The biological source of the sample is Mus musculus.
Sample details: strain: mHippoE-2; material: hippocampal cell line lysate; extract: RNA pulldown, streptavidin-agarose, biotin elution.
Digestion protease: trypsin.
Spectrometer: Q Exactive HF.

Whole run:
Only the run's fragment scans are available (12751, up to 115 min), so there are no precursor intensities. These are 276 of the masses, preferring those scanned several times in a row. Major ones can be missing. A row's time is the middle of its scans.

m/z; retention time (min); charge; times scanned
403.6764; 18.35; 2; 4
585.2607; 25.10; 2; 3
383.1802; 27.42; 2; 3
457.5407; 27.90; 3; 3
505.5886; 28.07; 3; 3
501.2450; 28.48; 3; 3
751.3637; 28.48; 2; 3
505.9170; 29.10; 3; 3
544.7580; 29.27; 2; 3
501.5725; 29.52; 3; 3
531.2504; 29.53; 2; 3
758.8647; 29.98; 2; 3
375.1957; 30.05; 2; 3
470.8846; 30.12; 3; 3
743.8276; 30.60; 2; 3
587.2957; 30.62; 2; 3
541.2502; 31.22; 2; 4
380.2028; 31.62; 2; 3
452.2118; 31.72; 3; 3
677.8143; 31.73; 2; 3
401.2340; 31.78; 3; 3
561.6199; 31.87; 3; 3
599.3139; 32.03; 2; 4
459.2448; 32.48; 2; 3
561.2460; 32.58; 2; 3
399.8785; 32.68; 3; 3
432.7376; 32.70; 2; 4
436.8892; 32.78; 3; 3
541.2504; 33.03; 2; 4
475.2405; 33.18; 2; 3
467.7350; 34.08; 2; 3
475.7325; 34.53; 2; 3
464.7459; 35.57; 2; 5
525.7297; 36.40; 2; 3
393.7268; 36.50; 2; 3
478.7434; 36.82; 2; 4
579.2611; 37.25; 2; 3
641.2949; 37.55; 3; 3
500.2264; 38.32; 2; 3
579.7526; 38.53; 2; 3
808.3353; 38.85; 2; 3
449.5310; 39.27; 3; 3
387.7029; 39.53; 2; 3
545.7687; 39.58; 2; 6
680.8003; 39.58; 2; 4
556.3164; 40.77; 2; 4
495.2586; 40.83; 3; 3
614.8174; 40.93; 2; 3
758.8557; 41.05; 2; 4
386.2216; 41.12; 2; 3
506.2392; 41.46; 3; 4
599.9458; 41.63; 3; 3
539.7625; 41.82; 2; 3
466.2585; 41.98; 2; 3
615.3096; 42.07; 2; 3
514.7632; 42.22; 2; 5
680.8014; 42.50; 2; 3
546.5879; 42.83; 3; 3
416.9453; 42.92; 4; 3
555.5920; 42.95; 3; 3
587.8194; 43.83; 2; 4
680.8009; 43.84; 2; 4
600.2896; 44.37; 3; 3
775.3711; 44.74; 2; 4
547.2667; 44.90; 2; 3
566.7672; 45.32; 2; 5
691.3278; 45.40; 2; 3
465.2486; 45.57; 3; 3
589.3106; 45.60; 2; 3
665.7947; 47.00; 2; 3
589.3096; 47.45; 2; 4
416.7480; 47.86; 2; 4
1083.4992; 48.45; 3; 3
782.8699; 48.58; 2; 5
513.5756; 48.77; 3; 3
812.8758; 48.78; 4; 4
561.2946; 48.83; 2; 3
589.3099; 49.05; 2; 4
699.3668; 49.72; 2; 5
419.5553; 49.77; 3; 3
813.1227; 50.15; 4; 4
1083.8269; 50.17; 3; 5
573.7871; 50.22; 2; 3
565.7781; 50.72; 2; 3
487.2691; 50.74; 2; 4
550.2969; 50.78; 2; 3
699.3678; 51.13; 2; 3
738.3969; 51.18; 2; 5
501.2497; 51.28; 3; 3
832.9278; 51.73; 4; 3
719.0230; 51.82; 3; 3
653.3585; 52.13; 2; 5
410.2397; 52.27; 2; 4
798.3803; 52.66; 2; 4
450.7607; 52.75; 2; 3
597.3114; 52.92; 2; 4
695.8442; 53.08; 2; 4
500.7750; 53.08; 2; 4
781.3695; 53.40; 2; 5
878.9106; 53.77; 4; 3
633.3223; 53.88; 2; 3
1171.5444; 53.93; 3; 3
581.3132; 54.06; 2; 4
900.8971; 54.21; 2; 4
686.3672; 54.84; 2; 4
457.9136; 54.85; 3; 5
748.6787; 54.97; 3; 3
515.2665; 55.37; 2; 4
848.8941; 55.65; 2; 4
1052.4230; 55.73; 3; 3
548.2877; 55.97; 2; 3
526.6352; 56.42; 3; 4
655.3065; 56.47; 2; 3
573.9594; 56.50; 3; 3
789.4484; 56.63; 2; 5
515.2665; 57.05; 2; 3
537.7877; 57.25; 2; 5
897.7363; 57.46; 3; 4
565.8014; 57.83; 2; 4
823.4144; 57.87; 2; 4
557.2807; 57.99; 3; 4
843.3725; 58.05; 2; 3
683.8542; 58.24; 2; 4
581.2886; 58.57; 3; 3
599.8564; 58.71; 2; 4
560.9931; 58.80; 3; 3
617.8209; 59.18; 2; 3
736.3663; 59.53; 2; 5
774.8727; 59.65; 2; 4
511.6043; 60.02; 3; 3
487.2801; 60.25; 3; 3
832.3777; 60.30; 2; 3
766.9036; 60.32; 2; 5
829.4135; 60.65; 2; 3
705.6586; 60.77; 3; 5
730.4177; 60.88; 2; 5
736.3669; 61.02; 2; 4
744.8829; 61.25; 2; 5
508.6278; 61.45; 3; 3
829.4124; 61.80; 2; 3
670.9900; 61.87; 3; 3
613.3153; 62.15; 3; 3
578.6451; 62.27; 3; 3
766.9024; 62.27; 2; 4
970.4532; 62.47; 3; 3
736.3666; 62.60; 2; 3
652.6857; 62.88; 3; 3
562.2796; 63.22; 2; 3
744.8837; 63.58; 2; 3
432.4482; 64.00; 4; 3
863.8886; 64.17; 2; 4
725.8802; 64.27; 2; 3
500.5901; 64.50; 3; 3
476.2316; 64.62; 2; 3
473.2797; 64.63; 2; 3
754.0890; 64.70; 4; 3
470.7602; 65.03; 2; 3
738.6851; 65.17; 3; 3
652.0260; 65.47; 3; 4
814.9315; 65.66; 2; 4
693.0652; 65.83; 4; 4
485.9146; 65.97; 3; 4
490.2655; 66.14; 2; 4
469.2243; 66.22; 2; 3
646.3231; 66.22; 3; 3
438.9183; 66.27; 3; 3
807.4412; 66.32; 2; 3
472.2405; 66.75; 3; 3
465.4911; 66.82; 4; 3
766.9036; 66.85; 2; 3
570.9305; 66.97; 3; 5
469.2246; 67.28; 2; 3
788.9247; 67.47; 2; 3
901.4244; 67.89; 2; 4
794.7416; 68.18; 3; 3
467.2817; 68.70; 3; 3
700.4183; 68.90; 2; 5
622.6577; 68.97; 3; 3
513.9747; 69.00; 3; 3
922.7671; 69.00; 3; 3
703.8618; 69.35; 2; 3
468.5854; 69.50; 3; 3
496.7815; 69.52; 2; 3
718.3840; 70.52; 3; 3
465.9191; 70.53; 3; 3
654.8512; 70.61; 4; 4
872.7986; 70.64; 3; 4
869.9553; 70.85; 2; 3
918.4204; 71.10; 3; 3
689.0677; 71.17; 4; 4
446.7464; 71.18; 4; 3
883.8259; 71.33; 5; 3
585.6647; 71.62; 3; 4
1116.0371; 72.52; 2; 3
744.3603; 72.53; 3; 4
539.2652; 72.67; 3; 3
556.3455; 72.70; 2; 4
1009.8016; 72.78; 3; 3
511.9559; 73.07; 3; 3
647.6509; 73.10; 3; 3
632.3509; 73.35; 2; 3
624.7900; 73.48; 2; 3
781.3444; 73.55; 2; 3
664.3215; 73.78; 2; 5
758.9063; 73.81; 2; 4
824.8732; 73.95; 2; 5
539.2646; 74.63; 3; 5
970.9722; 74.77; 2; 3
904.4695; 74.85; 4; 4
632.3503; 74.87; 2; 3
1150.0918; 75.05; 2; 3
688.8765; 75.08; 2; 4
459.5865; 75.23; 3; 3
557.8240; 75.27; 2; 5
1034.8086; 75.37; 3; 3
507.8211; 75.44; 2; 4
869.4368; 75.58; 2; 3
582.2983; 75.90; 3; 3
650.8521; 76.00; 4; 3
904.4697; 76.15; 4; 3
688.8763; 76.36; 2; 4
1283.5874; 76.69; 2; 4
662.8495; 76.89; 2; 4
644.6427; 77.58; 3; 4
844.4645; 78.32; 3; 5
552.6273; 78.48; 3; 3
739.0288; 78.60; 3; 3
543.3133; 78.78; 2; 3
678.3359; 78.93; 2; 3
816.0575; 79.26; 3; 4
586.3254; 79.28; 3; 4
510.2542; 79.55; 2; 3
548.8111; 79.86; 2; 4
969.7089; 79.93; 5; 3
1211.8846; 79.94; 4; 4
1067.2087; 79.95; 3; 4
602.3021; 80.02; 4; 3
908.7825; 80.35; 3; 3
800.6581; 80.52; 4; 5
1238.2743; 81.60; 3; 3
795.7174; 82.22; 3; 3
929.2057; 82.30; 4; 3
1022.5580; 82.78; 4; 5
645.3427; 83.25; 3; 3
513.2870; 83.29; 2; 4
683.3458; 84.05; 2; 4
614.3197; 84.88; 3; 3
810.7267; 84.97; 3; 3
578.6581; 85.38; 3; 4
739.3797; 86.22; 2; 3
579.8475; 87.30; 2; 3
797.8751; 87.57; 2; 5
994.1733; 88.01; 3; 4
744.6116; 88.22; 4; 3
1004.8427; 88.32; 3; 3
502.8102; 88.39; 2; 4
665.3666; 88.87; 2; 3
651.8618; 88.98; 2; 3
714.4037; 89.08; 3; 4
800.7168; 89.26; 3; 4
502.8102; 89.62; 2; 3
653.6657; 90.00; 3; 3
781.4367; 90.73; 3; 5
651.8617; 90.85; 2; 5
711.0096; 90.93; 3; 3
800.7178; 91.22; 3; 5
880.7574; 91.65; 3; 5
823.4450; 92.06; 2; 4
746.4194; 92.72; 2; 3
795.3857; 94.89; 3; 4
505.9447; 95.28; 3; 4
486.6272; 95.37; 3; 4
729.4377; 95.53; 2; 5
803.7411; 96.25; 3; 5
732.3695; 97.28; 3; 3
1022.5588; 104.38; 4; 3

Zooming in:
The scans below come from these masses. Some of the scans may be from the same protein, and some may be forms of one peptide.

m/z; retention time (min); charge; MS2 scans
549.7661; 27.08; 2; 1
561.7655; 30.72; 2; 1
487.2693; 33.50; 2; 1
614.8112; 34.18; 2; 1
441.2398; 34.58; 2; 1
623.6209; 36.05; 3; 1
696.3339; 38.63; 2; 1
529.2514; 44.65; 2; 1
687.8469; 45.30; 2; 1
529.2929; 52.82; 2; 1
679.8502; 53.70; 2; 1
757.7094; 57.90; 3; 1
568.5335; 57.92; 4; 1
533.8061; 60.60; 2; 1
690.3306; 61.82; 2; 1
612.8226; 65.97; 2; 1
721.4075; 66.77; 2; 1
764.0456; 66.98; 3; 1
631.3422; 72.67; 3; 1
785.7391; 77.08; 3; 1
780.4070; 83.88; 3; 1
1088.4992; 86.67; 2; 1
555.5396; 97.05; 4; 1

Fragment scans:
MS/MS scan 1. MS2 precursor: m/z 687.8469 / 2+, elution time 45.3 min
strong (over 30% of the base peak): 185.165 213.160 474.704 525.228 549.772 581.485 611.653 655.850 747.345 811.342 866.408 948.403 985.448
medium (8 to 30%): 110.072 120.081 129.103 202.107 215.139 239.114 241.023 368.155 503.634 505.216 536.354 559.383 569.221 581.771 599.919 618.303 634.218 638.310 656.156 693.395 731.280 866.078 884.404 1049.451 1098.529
What each peak is:
110.072,imm. H
185.165,a(2)
213.160,b(2)
215.139,int. LT
239.114,int. TH
368.155,int. THE
474.704,y(7) 2+
505.216,y(4)-CH4SO
525.228,y(8) 2+
549.772,y(9)-CH4SO 2+
569.221,y(4)
581.771,y(9) 2+
618.303,y(5)-CH4SO
638.310,y(10) 2+
655.850,precursor-CH4SO 2+
693.395,b(6)
747.345,y(6)-CH4SO
811.342,y(6)
884.404,y(7)-CH4SO
948.403,y(7)
985.448,y(8)-CH4SO
1049.451,y(8)
1098.529,y(9)-CH4SO
Interpretation: VLLTHEIM(+15.99)C(+57.02)SR - very high
From: Transcription factor COE1 (Ebf1, Q07802) (or a close relative)

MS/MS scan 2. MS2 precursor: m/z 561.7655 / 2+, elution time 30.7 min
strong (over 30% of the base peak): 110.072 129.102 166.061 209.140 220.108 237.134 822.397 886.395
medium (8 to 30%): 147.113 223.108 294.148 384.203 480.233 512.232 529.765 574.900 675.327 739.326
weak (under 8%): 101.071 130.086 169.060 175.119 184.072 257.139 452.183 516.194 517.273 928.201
What each peak is:
101.071,imm. Q
110.072,imm. H
129.102,y(1)-H2O
130.086,y(1)-NH3
147.113,y(1)
209.140,a(2)
237.134,b(2)
294.148,y(2)
384.203,b(3)
480.233,y(8)-CH4SO 2+
512.232,y(8) 2+
529.765,precursor-CH4SO 2+
675.327,y(6)-CH4SO
739.326,y(6)
822.397,y(7)-CH4SO
886.395,y(7)
Interpretation: VHFTSQEM(+15.99)K - very high
From: tRNA pseudouridine synthase Pus10 (Pus10, Q9D3U0)

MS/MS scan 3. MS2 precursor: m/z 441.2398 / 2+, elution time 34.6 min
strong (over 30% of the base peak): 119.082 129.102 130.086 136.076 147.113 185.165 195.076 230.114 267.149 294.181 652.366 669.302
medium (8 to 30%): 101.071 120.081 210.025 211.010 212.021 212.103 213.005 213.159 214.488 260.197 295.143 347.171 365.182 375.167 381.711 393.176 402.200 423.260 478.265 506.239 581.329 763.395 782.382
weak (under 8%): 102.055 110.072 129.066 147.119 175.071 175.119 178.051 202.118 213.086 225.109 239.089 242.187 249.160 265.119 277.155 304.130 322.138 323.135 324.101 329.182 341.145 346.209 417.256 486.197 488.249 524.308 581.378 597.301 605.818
What each peak is:
101.071,imm. Q
129.102,y(1)-H2O
130.086,y(1)-NH3
136.076,imm. Y
147.113,y(1)
202.118,a(2)
212.103,b(2)-H2O
213.086,b(2)-NH3
230.114,b(2)
242.187,y(2)-H2O
260.197,y(2)
304.130,int. GTY-H2O
322.138,int. GTY
341.145,b(4)-NH3
381.711,y(7)-H2O 2+
393.176,int. AGTY
423.260,y(3)
524.308,y(4)
581.329,y(5)
652.366,y(6)
763.395,y(7)-NH3
Interpretation: TQAGTYIK - very high
From: tRNA pseudouridine synthase Pus10 (Pus10, Q9D3U0)

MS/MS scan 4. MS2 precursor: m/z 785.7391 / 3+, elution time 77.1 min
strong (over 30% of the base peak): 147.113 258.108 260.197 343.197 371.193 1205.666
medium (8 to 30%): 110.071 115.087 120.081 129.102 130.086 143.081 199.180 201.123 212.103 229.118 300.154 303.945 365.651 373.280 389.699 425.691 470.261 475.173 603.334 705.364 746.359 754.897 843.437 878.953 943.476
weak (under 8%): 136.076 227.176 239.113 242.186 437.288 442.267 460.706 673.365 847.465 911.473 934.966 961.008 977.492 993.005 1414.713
What each peak is:
110.071,imm. H
115.087,a(2)
129.102,y(1)-H2O
130.086,y(1)-NH3
136.076,imm. Y
143.081,b(2)
147.113,y(1)
199.180,int. II-CO
201.123,int. DL-CO
227.176,int. II
229.118,int. DL
242.186,y(2)-H2O
258.108,b(3)
260.197,y(2)
300.154,int. ADL
343.197,a(4)
371.193,b(4)
373.280,y(3)
442.267,a(5)
470.261,b(5)
603.334,y(10) 2+
673.365,y(12)-CH4SO 2+
705.364,y(12) 2+
843.437,y(14) 2+
878.953,y(15) 2+
911.473,y(16)-CH4SO 2+
934.966,y(16)-NH3 2+
943.476,y(16) 2+
961.008,y(17)-CH4SO 2+
993.005,y(17) 2+
1205.666,y(10)
Interpretation: AADLVEALYGM(+15.99)PHNNQEIILK - very high
From: Transcription factor COE1 (Ebf1, Q07802) (or a close relative)

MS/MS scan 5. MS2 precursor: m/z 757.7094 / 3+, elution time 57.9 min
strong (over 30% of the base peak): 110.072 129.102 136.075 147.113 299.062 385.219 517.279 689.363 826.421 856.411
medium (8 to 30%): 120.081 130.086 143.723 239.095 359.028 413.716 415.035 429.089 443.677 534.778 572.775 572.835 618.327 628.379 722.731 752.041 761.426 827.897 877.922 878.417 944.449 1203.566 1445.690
What each peak is:
110.072,imm. H
129.102,y(1)-H2O
130.086,y(1)-NH3
136.075,imm. Y
147.113,y(1)
385.219,b(3)
413.716,y(7) 2+
517.279,y(4)
534.778,y(9) 2+
618.327,y(5)
689.363,y(6)
826.421,y(7)
856.411,b(8)
877.922,b(16) 2+
878.417,b(16) 2+ iso1
1203.566,b(11)
1445.690,b(13)
Interpretation: RLDPSEGTPSYLEHATPC(+57.02)IK - high
From: Transcription factor COE1 (Ebf1, Q07802)

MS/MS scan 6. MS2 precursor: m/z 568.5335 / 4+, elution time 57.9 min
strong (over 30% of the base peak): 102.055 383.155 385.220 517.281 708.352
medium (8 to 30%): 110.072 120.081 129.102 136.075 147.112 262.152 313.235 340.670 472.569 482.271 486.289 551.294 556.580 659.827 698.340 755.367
The same neutral mass as scan 5, in a different charge state and at about the same time. Recurring here: that scan's b(3), y(1) and y(4).
What each peak is:
102.055,imm. E
110.072,imm. H
129.102,y(1)-H2O
136.075,imm. Y
147.112,y(1)
340.670,b(6)-H2O 2+
385.220,b(3)
472.569,y(12) 3+
482.271,b(4)
517.281,y(4)
551.294,b(5)-H2O
659.827,y(11) 2+
698.340,b(6)
708.352,y(12) 2+
755.367,b(7)
Interpretation: RLDPSEGTPSYLEHATPC(+57.02)IK - high
From: Transcription factor COE1 (Ebf1, Q07802)

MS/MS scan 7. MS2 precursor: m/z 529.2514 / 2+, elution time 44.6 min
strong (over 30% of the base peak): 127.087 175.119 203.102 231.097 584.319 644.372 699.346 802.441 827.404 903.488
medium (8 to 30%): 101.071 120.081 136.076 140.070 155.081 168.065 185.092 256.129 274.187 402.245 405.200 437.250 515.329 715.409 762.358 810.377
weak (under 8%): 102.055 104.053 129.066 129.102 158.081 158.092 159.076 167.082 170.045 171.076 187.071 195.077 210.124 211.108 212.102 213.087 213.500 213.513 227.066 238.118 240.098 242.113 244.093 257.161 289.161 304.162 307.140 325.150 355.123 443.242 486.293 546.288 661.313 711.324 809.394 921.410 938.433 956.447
What each peak is:
101.071,imm. Q
102.055,imm. E
120.081,imm. F
136.076,imm. Y
158.092,y(1)-NH3
175.119,y(1)
203.102,a(2)
213.087,b(2)-H2O
231.097,b(2)
244.093,int. QD
257.161,y(2)-NH3
274.187,y(2)
405.200,y(6)-H2O 2+
437.250,y(3)
584.319,y(4)
699.346,y(5)
809.394,y(6)-H2O
810.377,y(6)-NH3
827.404,y(6)
938.433,y(7)-H2O
956.447,y(7)
Interpretation: TEQDFYVR - very high
From: Transcription factor COE1 (Ebf1, Q07802)

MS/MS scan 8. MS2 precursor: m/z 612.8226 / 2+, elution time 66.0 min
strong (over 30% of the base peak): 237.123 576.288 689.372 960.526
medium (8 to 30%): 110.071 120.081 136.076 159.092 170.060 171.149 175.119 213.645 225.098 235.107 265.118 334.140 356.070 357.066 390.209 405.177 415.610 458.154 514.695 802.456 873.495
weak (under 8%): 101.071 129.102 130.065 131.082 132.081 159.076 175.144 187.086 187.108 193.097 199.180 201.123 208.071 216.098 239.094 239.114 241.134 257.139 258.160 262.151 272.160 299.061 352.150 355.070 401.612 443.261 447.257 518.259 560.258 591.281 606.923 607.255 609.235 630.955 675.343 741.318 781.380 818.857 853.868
What each peak is:
131.082,int. SA-CO
136.076,imm. Y
159.076,int. SA
159.092,imm. W
175.119,y(1)
216.098,int. TN
237.123,a(2)
265.118,b(2)
272.160,int. SAL
334.140,b(3)-H2O
352.150,b(3)
390.209,y(3)
405.177,b(4)-H2O
518.259,b(5)-H2O
576.288,y(4)
689.372,y(5)
802.456,y(6)
873.495,y(7)
960.526,y(8)
Interpretation: TYSALIWTNR - very high
From: tRNA pseudouridine synthase Pus10 (Pus10, Q9D3U0)

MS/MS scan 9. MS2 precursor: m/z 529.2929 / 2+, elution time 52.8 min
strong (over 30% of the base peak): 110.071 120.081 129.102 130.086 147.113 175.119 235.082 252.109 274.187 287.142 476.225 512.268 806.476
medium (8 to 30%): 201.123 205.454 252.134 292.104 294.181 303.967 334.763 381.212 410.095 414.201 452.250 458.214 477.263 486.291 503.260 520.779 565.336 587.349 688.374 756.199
What each peak is:
110.071,imm. H
120.081,imm. F
129.102,y(1)-H2O
130.086,y(1)-NH3
147.113,y(1)
235.082,b(2)-NH3
252.109,b(2)
292.104,b(3)-NH3
294.181,y(2)
381.212,y(3)
452.250,y(4)
476.225,b(5)-NH3
520.779,precursor-NH3 2+
565.336,y(5)
806.476,y(8)
Interpretation: NHGLALASFK - very high
From: tRNA-splicing endonuclease subunit Sen34 (Tsen34, Q8BMZ5)

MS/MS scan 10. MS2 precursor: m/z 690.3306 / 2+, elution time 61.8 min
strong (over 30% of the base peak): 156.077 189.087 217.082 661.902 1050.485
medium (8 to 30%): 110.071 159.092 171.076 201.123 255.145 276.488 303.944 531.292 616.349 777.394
What each peak is:
110.071,imm. H
156.077,y(1)
189.087,a(2)
217.082,b(2)
255.145,y(2)
531.292,y(4)
777.394,y(6)
1050.485,y(9)
Interpretation: TDIGDTM(+15.99)VYLVH - very high
From: Leucine--tRNA ligase, cytoplasmic (Lars1, Q8BMJ2)

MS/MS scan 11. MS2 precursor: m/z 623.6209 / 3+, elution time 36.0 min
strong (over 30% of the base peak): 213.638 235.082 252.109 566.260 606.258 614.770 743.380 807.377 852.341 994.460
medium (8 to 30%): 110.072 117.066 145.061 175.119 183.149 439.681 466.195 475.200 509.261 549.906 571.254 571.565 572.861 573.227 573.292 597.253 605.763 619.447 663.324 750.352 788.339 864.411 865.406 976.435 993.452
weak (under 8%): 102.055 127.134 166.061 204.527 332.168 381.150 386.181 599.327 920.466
What each peak is:
102.055,imm. E
117.066,a(2)
145.061,b(2)
175.119,y(1)
332.168,y(6) 2+
466.195,b(9)-H2O 2+
475.200,b(9) 2+
509.261,y(10) 2+
599.327,y(6)-CH4SO
663.324,y(6)
743.380,y(8)-CH4SO
750.352,y(7)
788.339,b(8)-CH4SO
807.377,y(8)
852.341,b(8)
920.466,y(9)
Interpretation: SGSSM(+15.99)KEEPLGSGM(+15.99)NAVR - high
From: Transcription factor COE1 (Ebf1, Q07802)

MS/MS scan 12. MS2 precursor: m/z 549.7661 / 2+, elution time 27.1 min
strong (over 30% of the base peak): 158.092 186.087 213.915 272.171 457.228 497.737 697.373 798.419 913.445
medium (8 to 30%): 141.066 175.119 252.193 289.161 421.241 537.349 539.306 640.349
What each peak is:
158.092,a(2)
175.119,y(1)
186.087,b(2)
289.161,y(2)
457.228,y(8) 2+
539.306,y(4)
640.349,y(5)
697.373,y(6)
798.419,y(7)
913.445,y(8)
Interpretation: NADTGTHLNR - very high
From: Zinc finger CCCH domain-containing protein 14 (Zc3h14, Q8BJ05)

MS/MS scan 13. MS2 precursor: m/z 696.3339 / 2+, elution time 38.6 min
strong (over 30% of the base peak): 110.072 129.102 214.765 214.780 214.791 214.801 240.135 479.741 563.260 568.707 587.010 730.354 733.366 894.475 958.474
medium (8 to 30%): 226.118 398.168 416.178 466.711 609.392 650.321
What each peak is:
416.178,b(5)-H2O
479.741,y(9) 2+
563.260,y(5)
733.366,y(7)
894.475,y(9)-CH4SO
958.474,y(9)
Interpretation: SSGTTPQGLPGSM(+15.99)R - low
From: G2 and S phase-expressed protein 1 (Gtse1, Q8R080), if the peptide is right

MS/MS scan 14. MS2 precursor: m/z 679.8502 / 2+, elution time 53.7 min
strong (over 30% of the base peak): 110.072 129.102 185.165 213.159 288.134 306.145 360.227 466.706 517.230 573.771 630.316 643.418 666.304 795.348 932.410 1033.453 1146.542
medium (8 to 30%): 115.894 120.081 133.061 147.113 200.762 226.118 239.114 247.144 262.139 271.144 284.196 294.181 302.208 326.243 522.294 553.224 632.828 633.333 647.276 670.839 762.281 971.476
Compared with scan 1, this peptide measures about 15.99 Da lighter. The peaks in common include scan 1's b(2). Shifted by that mass, divided by the ion's charge: that scan's y(4) to 553.224, y(6) to 795.348, y(7) to 932.410, y(7) 2+ to 466.706, y(8) to 1033.453.
What each peak is:
110.072,imm. H
185.165,a(2)
213.159,b(2)
239.114,int. TH
326.243,b(3)
466.706,y(7) 2+
517.230,y(8) 2+
553.224,y(4)
573.771,y(9) 2+
630.316,y(10) 2+
666.304,y(5)
670.839,precursor-H2O 2+
795.348,y(6)
932.410,y(7)
1033.453,y(8)
1146.542,y(9)
Interpretation: VLLTHEIMC(+57.02)SR - very high
From: Transcription factor COE1 (Ebf1, Q07802) (or a close relative)

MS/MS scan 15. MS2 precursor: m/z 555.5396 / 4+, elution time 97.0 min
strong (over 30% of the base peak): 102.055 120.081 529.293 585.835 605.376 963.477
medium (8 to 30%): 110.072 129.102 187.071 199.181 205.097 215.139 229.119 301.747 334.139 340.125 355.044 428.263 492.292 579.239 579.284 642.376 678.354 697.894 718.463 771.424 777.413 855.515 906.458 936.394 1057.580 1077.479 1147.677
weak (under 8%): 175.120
What each peak is:
102.055,imm. E
110.072,imm. H
120.081,imm. F
175.120,y(1)
229.119,int. VE
340.125,int. SDH
428.263,y(7) 2+
492.292,y(4)
529.293,y(9) 2+
579.239,b(5)
585.835,y(10) 2+
605.376,y(5)
642.376,y(11) 2+
697.894,y(12)-H2O 2+
718.463,y(6)
771.424,y(13) 2+
855.515,y(7)
936.394,b(8)
1057.580,y(9)
Interpretation: KM(+15.99)ESSVEELISDHLLAVFR - very high
From: tRNA pseudouridine synthase Pus10 (Pus10, Q9D3U0)

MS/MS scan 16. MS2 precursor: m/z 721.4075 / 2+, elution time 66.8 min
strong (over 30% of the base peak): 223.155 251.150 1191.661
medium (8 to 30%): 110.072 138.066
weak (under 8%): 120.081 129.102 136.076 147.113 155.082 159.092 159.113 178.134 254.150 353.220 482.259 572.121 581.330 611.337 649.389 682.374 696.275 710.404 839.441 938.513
What each peak is:
110.072,imm. H
129.102,y(1)-H2O
136.076,imm. Y
147.113,y(1)
155.082,int. PG
223.155,a(2)
251.150,b(2)
254.150,int. PGV
353.220,int. PGVV
482.259,int. PGVVE
581.330,int. PGVVEV
611.337,y(5)
710.404,y(6)
839.441,y(7)
938.513,y(8)
1191.661,y(11)
Interpretation: HIPGVVEVTLSYK - very high
From: Transcription factor COE1 (Ebf1, Q07802) (or a close relative)

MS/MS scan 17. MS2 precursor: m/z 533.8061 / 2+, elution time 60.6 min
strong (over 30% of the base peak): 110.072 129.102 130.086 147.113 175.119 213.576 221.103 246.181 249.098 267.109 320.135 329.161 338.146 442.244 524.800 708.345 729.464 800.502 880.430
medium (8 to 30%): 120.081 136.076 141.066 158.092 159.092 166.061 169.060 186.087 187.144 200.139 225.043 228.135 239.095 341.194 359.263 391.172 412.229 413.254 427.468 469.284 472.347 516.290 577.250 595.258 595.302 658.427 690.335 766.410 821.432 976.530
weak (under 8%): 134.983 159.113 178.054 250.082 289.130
What each peak is:
110.072,imm. H
129.102,y(1)-H2O
130.086,y(1)-NH3
147.113,y(1)
159.092,imm. W
246.181,y(2)
249.098,b(2)-H2O
267.109,b(2)
289.130,b(5)-H2O 2+
320.135,b(3)-H2O
329.161,int. AAW
338.146,b(3)
359.263,y(3)
391.172,b(4)-H2O
413.254,int. WLL
442.244,int. AAWL
469.284,y(8) 2+
472.347,y(4)
524.800,precursor-H2O 2+
577.250,b(5)-H2O
595.258,b(5)
658.427,y(5)
690.335,b(6)-H2O
708.345,b(6)
729.464,y(6)
800.502,y(7)
821.432,b(7)
Interpretation: EHAAWLLVK - very high
From: tRNA pseudouridine synthase Pus10 (Pus10, Q9D3U0)

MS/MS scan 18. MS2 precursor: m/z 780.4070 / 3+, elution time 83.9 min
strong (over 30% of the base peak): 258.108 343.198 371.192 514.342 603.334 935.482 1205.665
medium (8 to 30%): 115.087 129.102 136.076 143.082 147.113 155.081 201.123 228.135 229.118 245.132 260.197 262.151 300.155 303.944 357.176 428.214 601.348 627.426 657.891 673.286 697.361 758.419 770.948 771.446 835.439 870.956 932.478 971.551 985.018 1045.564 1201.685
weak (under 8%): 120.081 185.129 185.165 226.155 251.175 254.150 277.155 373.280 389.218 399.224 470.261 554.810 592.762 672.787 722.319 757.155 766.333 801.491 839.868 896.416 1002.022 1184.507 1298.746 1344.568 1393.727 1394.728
Against scan 4, the neutral mass is about 16.00 Da lighter. Shared peaks include that scan's b(3), b(4), b(5), y(1), y(2), y(3), y(10) and y(10) 2+. Shifted by that mass, divided by the ion's charge: scan 4's y(12) 2+ to 697.361, y(14) 2+ to 835.439, y(15) 2+ to 870.956, y(16) 2+ to 935.482, y(17) 2+ to 985.018.
What each peak is:
115.087,a(2)
129.102,y(1)-H2O
136.076,imm. Y
143.082,b(2)
147.113,y(1)
185.129,int. AL
201.123,int. DL-CO
229.118,int. DL
258.108,b(3)
260.197,y(2)
277.155,int. LY
300.155,int. ADL
343.198,a(4)
371.192,b(4)
373.280,y(3)
399.224,int. ADLV
470.261,b(5)
554.810,y(9) 2+
603.334,y(10) 2+
697.361,y(12) 2+
835.439,y(14) 2+
870.956,y(15) 2+
935.482,y(16) 2+
971.551,y(8)
985.018,y(17) 2+
1205.665,y(10)
1393.727,y(12)
1394.728,y(12) iso1
Interpretation: AADLVEALYGMPHNNQEIILK - very high
From: Transcription factor COE1 (Ebf1, Q07802) (or a close relative)

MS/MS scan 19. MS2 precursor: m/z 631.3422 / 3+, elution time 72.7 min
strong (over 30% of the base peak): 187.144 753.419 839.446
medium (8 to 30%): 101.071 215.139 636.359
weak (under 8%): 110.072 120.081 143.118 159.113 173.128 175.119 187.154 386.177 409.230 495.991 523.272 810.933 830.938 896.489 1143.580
What each peak is:
110.072,imm. H
120.081,imm. F
175.119,y(1)
187.144,a(2)
215.139,b(2)
386.177,int. GN(+0.98)GR
409.230,y(3)
523.272,y(4)
636.359,y(5)
753.419,y(13) 2+
810.933,y(14) 2+
830.938,y(15)-NH3 2+
839.446,y(15) 2+
1143.580,b(11)
Interpretation: TLGN(+0.98)GRPFAVELLNPHR - very high
From: tRNA pseudouridine synthase Pus10 (Pus10, Q9D3U0)

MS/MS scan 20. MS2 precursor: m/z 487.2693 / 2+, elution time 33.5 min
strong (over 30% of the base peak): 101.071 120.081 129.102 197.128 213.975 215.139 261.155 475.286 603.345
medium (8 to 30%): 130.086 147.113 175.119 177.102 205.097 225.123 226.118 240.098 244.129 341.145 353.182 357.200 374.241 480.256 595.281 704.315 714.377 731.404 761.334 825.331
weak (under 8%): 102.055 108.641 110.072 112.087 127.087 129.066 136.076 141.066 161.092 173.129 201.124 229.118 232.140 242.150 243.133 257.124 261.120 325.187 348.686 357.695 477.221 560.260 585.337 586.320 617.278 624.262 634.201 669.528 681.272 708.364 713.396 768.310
What each peak is:
101.071,imm. Q
102.055,a(1)
129.102,y(1)-H2O
130.086,y(1)-NH3
147.113,y(1)
215.139,a(2)
225.123,b(2)-H2O
242.150,int. LQ
243.133,b(2)
244.129,y(2)-NH3
257.124,int. QQ
261.155,y(2)
353.182,b(3)-H2O
357.200,y(6)-H2O 2+
357.695,y(6)-NH3 2+
374.241,y(3)
475.286,y(4)
585.337,y(5)-H2O
586.320,y(5)-NH3
603.345,y(5)
714.377,y(6)-NH3
731.404,y(6)
Interpretation: ELQQTINK - very high
From: tRNA pseudouridine synthase Pus10 (Pus10, Q9D3U0) (or a close relative)

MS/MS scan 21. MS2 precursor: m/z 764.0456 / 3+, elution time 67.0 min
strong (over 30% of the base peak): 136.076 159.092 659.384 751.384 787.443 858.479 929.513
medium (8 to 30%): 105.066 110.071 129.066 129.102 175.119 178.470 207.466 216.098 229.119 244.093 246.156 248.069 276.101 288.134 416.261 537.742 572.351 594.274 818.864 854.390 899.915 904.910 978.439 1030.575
What each peak is:
129.066,int. GA
159.092,imm. W
175.119,y(1)
216.098,int. NT
229.119,int. LD
246.156,y(2)
276.101,int. M(+15.99)Q
288.134,b(2)
416.261,y(4)
572.351,y(6)
659.384,y(7)
787.443,y(8)
858.479,y(9)
929.513,y(10)
Interpretation: TWM(+15.99)QGAGVLDANTAAQSGVGLAR - high
From: Transcription factor COE1 (Ebf1, Q07802)

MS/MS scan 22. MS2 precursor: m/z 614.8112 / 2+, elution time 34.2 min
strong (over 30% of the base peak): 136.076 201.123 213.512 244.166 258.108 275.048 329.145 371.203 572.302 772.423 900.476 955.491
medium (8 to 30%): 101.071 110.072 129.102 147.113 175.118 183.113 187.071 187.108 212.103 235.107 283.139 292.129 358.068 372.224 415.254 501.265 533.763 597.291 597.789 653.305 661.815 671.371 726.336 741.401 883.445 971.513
What each peak is:
101.071,imm. Q
129.102,y(1)-H2O
147.113,y(1)
187.071,b(2)
244.166,y(2)
258.108,b(3)
329.145,b(4)
372.224,y(3)
501.265,y(4)
572.302,y(5)
671.371,y(6)
772.423,y(7)
883.445,y(8)-NH3
900.476,y(8)
971.513,y(9)
Interpretation: ADAAQTVAEQPK - very high
From: G2 and S phase-expressed protein 1 (Gtse1, Q8R080)

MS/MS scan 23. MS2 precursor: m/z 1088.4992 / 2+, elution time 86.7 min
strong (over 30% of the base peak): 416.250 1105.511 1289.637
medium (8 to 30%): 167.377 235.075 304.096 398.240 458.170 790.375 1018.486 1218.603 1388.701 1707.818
What each peak is:
235.075,b(2)
304.096,b(3)-H2O
398.240,y(4)-H2O
416.250,y(4)
790.375,y(7)
1018.486,y(9)
1105.511,y(10)
1218.603,y(11)
1289.637,y(12)
1388.701,y(13)
1707.818,y(16)
Interpretation: M(+15.99)SSFGDFVALSDIC(+57.02)DVPTAK - high
From: Bifunctional purine biosynthesis protein ATIC (Atic, Q9CWJ9)

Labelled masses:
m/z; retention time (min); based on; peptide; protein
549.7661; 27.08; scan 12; NADTGTHLNR; Zc3h14
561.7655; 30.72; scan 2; VHFTSQEM(+15.99)K; Pus10
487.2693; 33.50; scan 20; ELQQTINK; Pus10 (or a close relative)
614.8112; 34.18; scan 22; ADAAQTVAEQPK; Gtse1
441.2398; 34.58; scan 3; TQAGTYIK; Pus10
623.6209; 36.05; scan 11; SGSSM(+15.99)KEEPLGSGM(+15.99)NAVR; Ebf1
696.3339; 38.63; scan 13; SSGTTPQGLPGSM(+15.99)R (uncertain); Gtse1, if the peptide is right
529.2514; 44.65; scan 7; TEQDFYVR; Ebf1
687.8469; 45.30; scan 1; VLLTHEIM(+15.99)C(+57.02)SR; Ebf1 (or a close relative)
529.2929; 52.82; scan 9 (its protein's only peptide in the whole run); NHGLALASFK; Tsen34 (rests on one peptide)
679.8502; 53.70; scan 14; VLLTHEIMC(+57.02)SR; Ebf1 (or a close relative)
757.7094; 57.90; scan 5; RLDPSEGTPSYLEHATPC(+57.02)IK; Ebf1
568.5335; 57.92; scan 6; RLDPSEGTPSYLEHATPC(+57.02)IK; Ebf1
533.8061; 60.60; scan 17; EHAAWLLVK; Pus10
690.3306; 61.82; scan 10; TDIGDTM(+15.99)VYLVH; Lars1
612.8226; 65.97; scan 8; TYSALIWTNR; Pus10
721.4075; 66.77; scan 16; HIPGVVEVTLSYK; Ebf1 (or a close relative)
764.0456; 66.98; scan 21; TWM(+15.99)QGAGVLDANTAAQSGVGLAR; Ebf1
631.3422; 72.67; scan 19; TLGN(+0.98)GRPFAVELLNPHR; Pus10
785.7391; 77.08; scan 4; AADLVEALYGM(+15.99)PHNNQEIILK; Ebf1 (or a close relative)
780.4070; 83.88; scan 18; AADLVEALYGMPHNNQEIILK; Ebf1 (or a close relative)
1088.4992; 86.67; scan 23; M(+15.99)SSFGDFVALSDIC(+57.02)DVPTAK; Atic
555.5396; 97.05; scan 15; KM(+15.99)ESSVEELISDHLLAVFR; Pus10

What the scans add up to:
- Scans 1, 4, 5, 6, 7, 11, 14, 16, 18 and 21: 7 peptides of Transcription factor COE1 (Ebf1, Q07802). These scans cover residues 11-51, 122-129, 153-163, 246-265, 318-330 and 382-402 of its 591 residues. 3 of the peptides could also come from a close relative.
- Scans 2, 3, 8, 15, 17, 19 and 20: 7 peptides of tRNA pseudouridine synthase Pus10 (Pus10, Q9D3U0). These scans cover residues 154-162, 311-329, 347-380, 411-420 and 478-485 of its 527 residues. 1 of the peptides could also come from a close relative.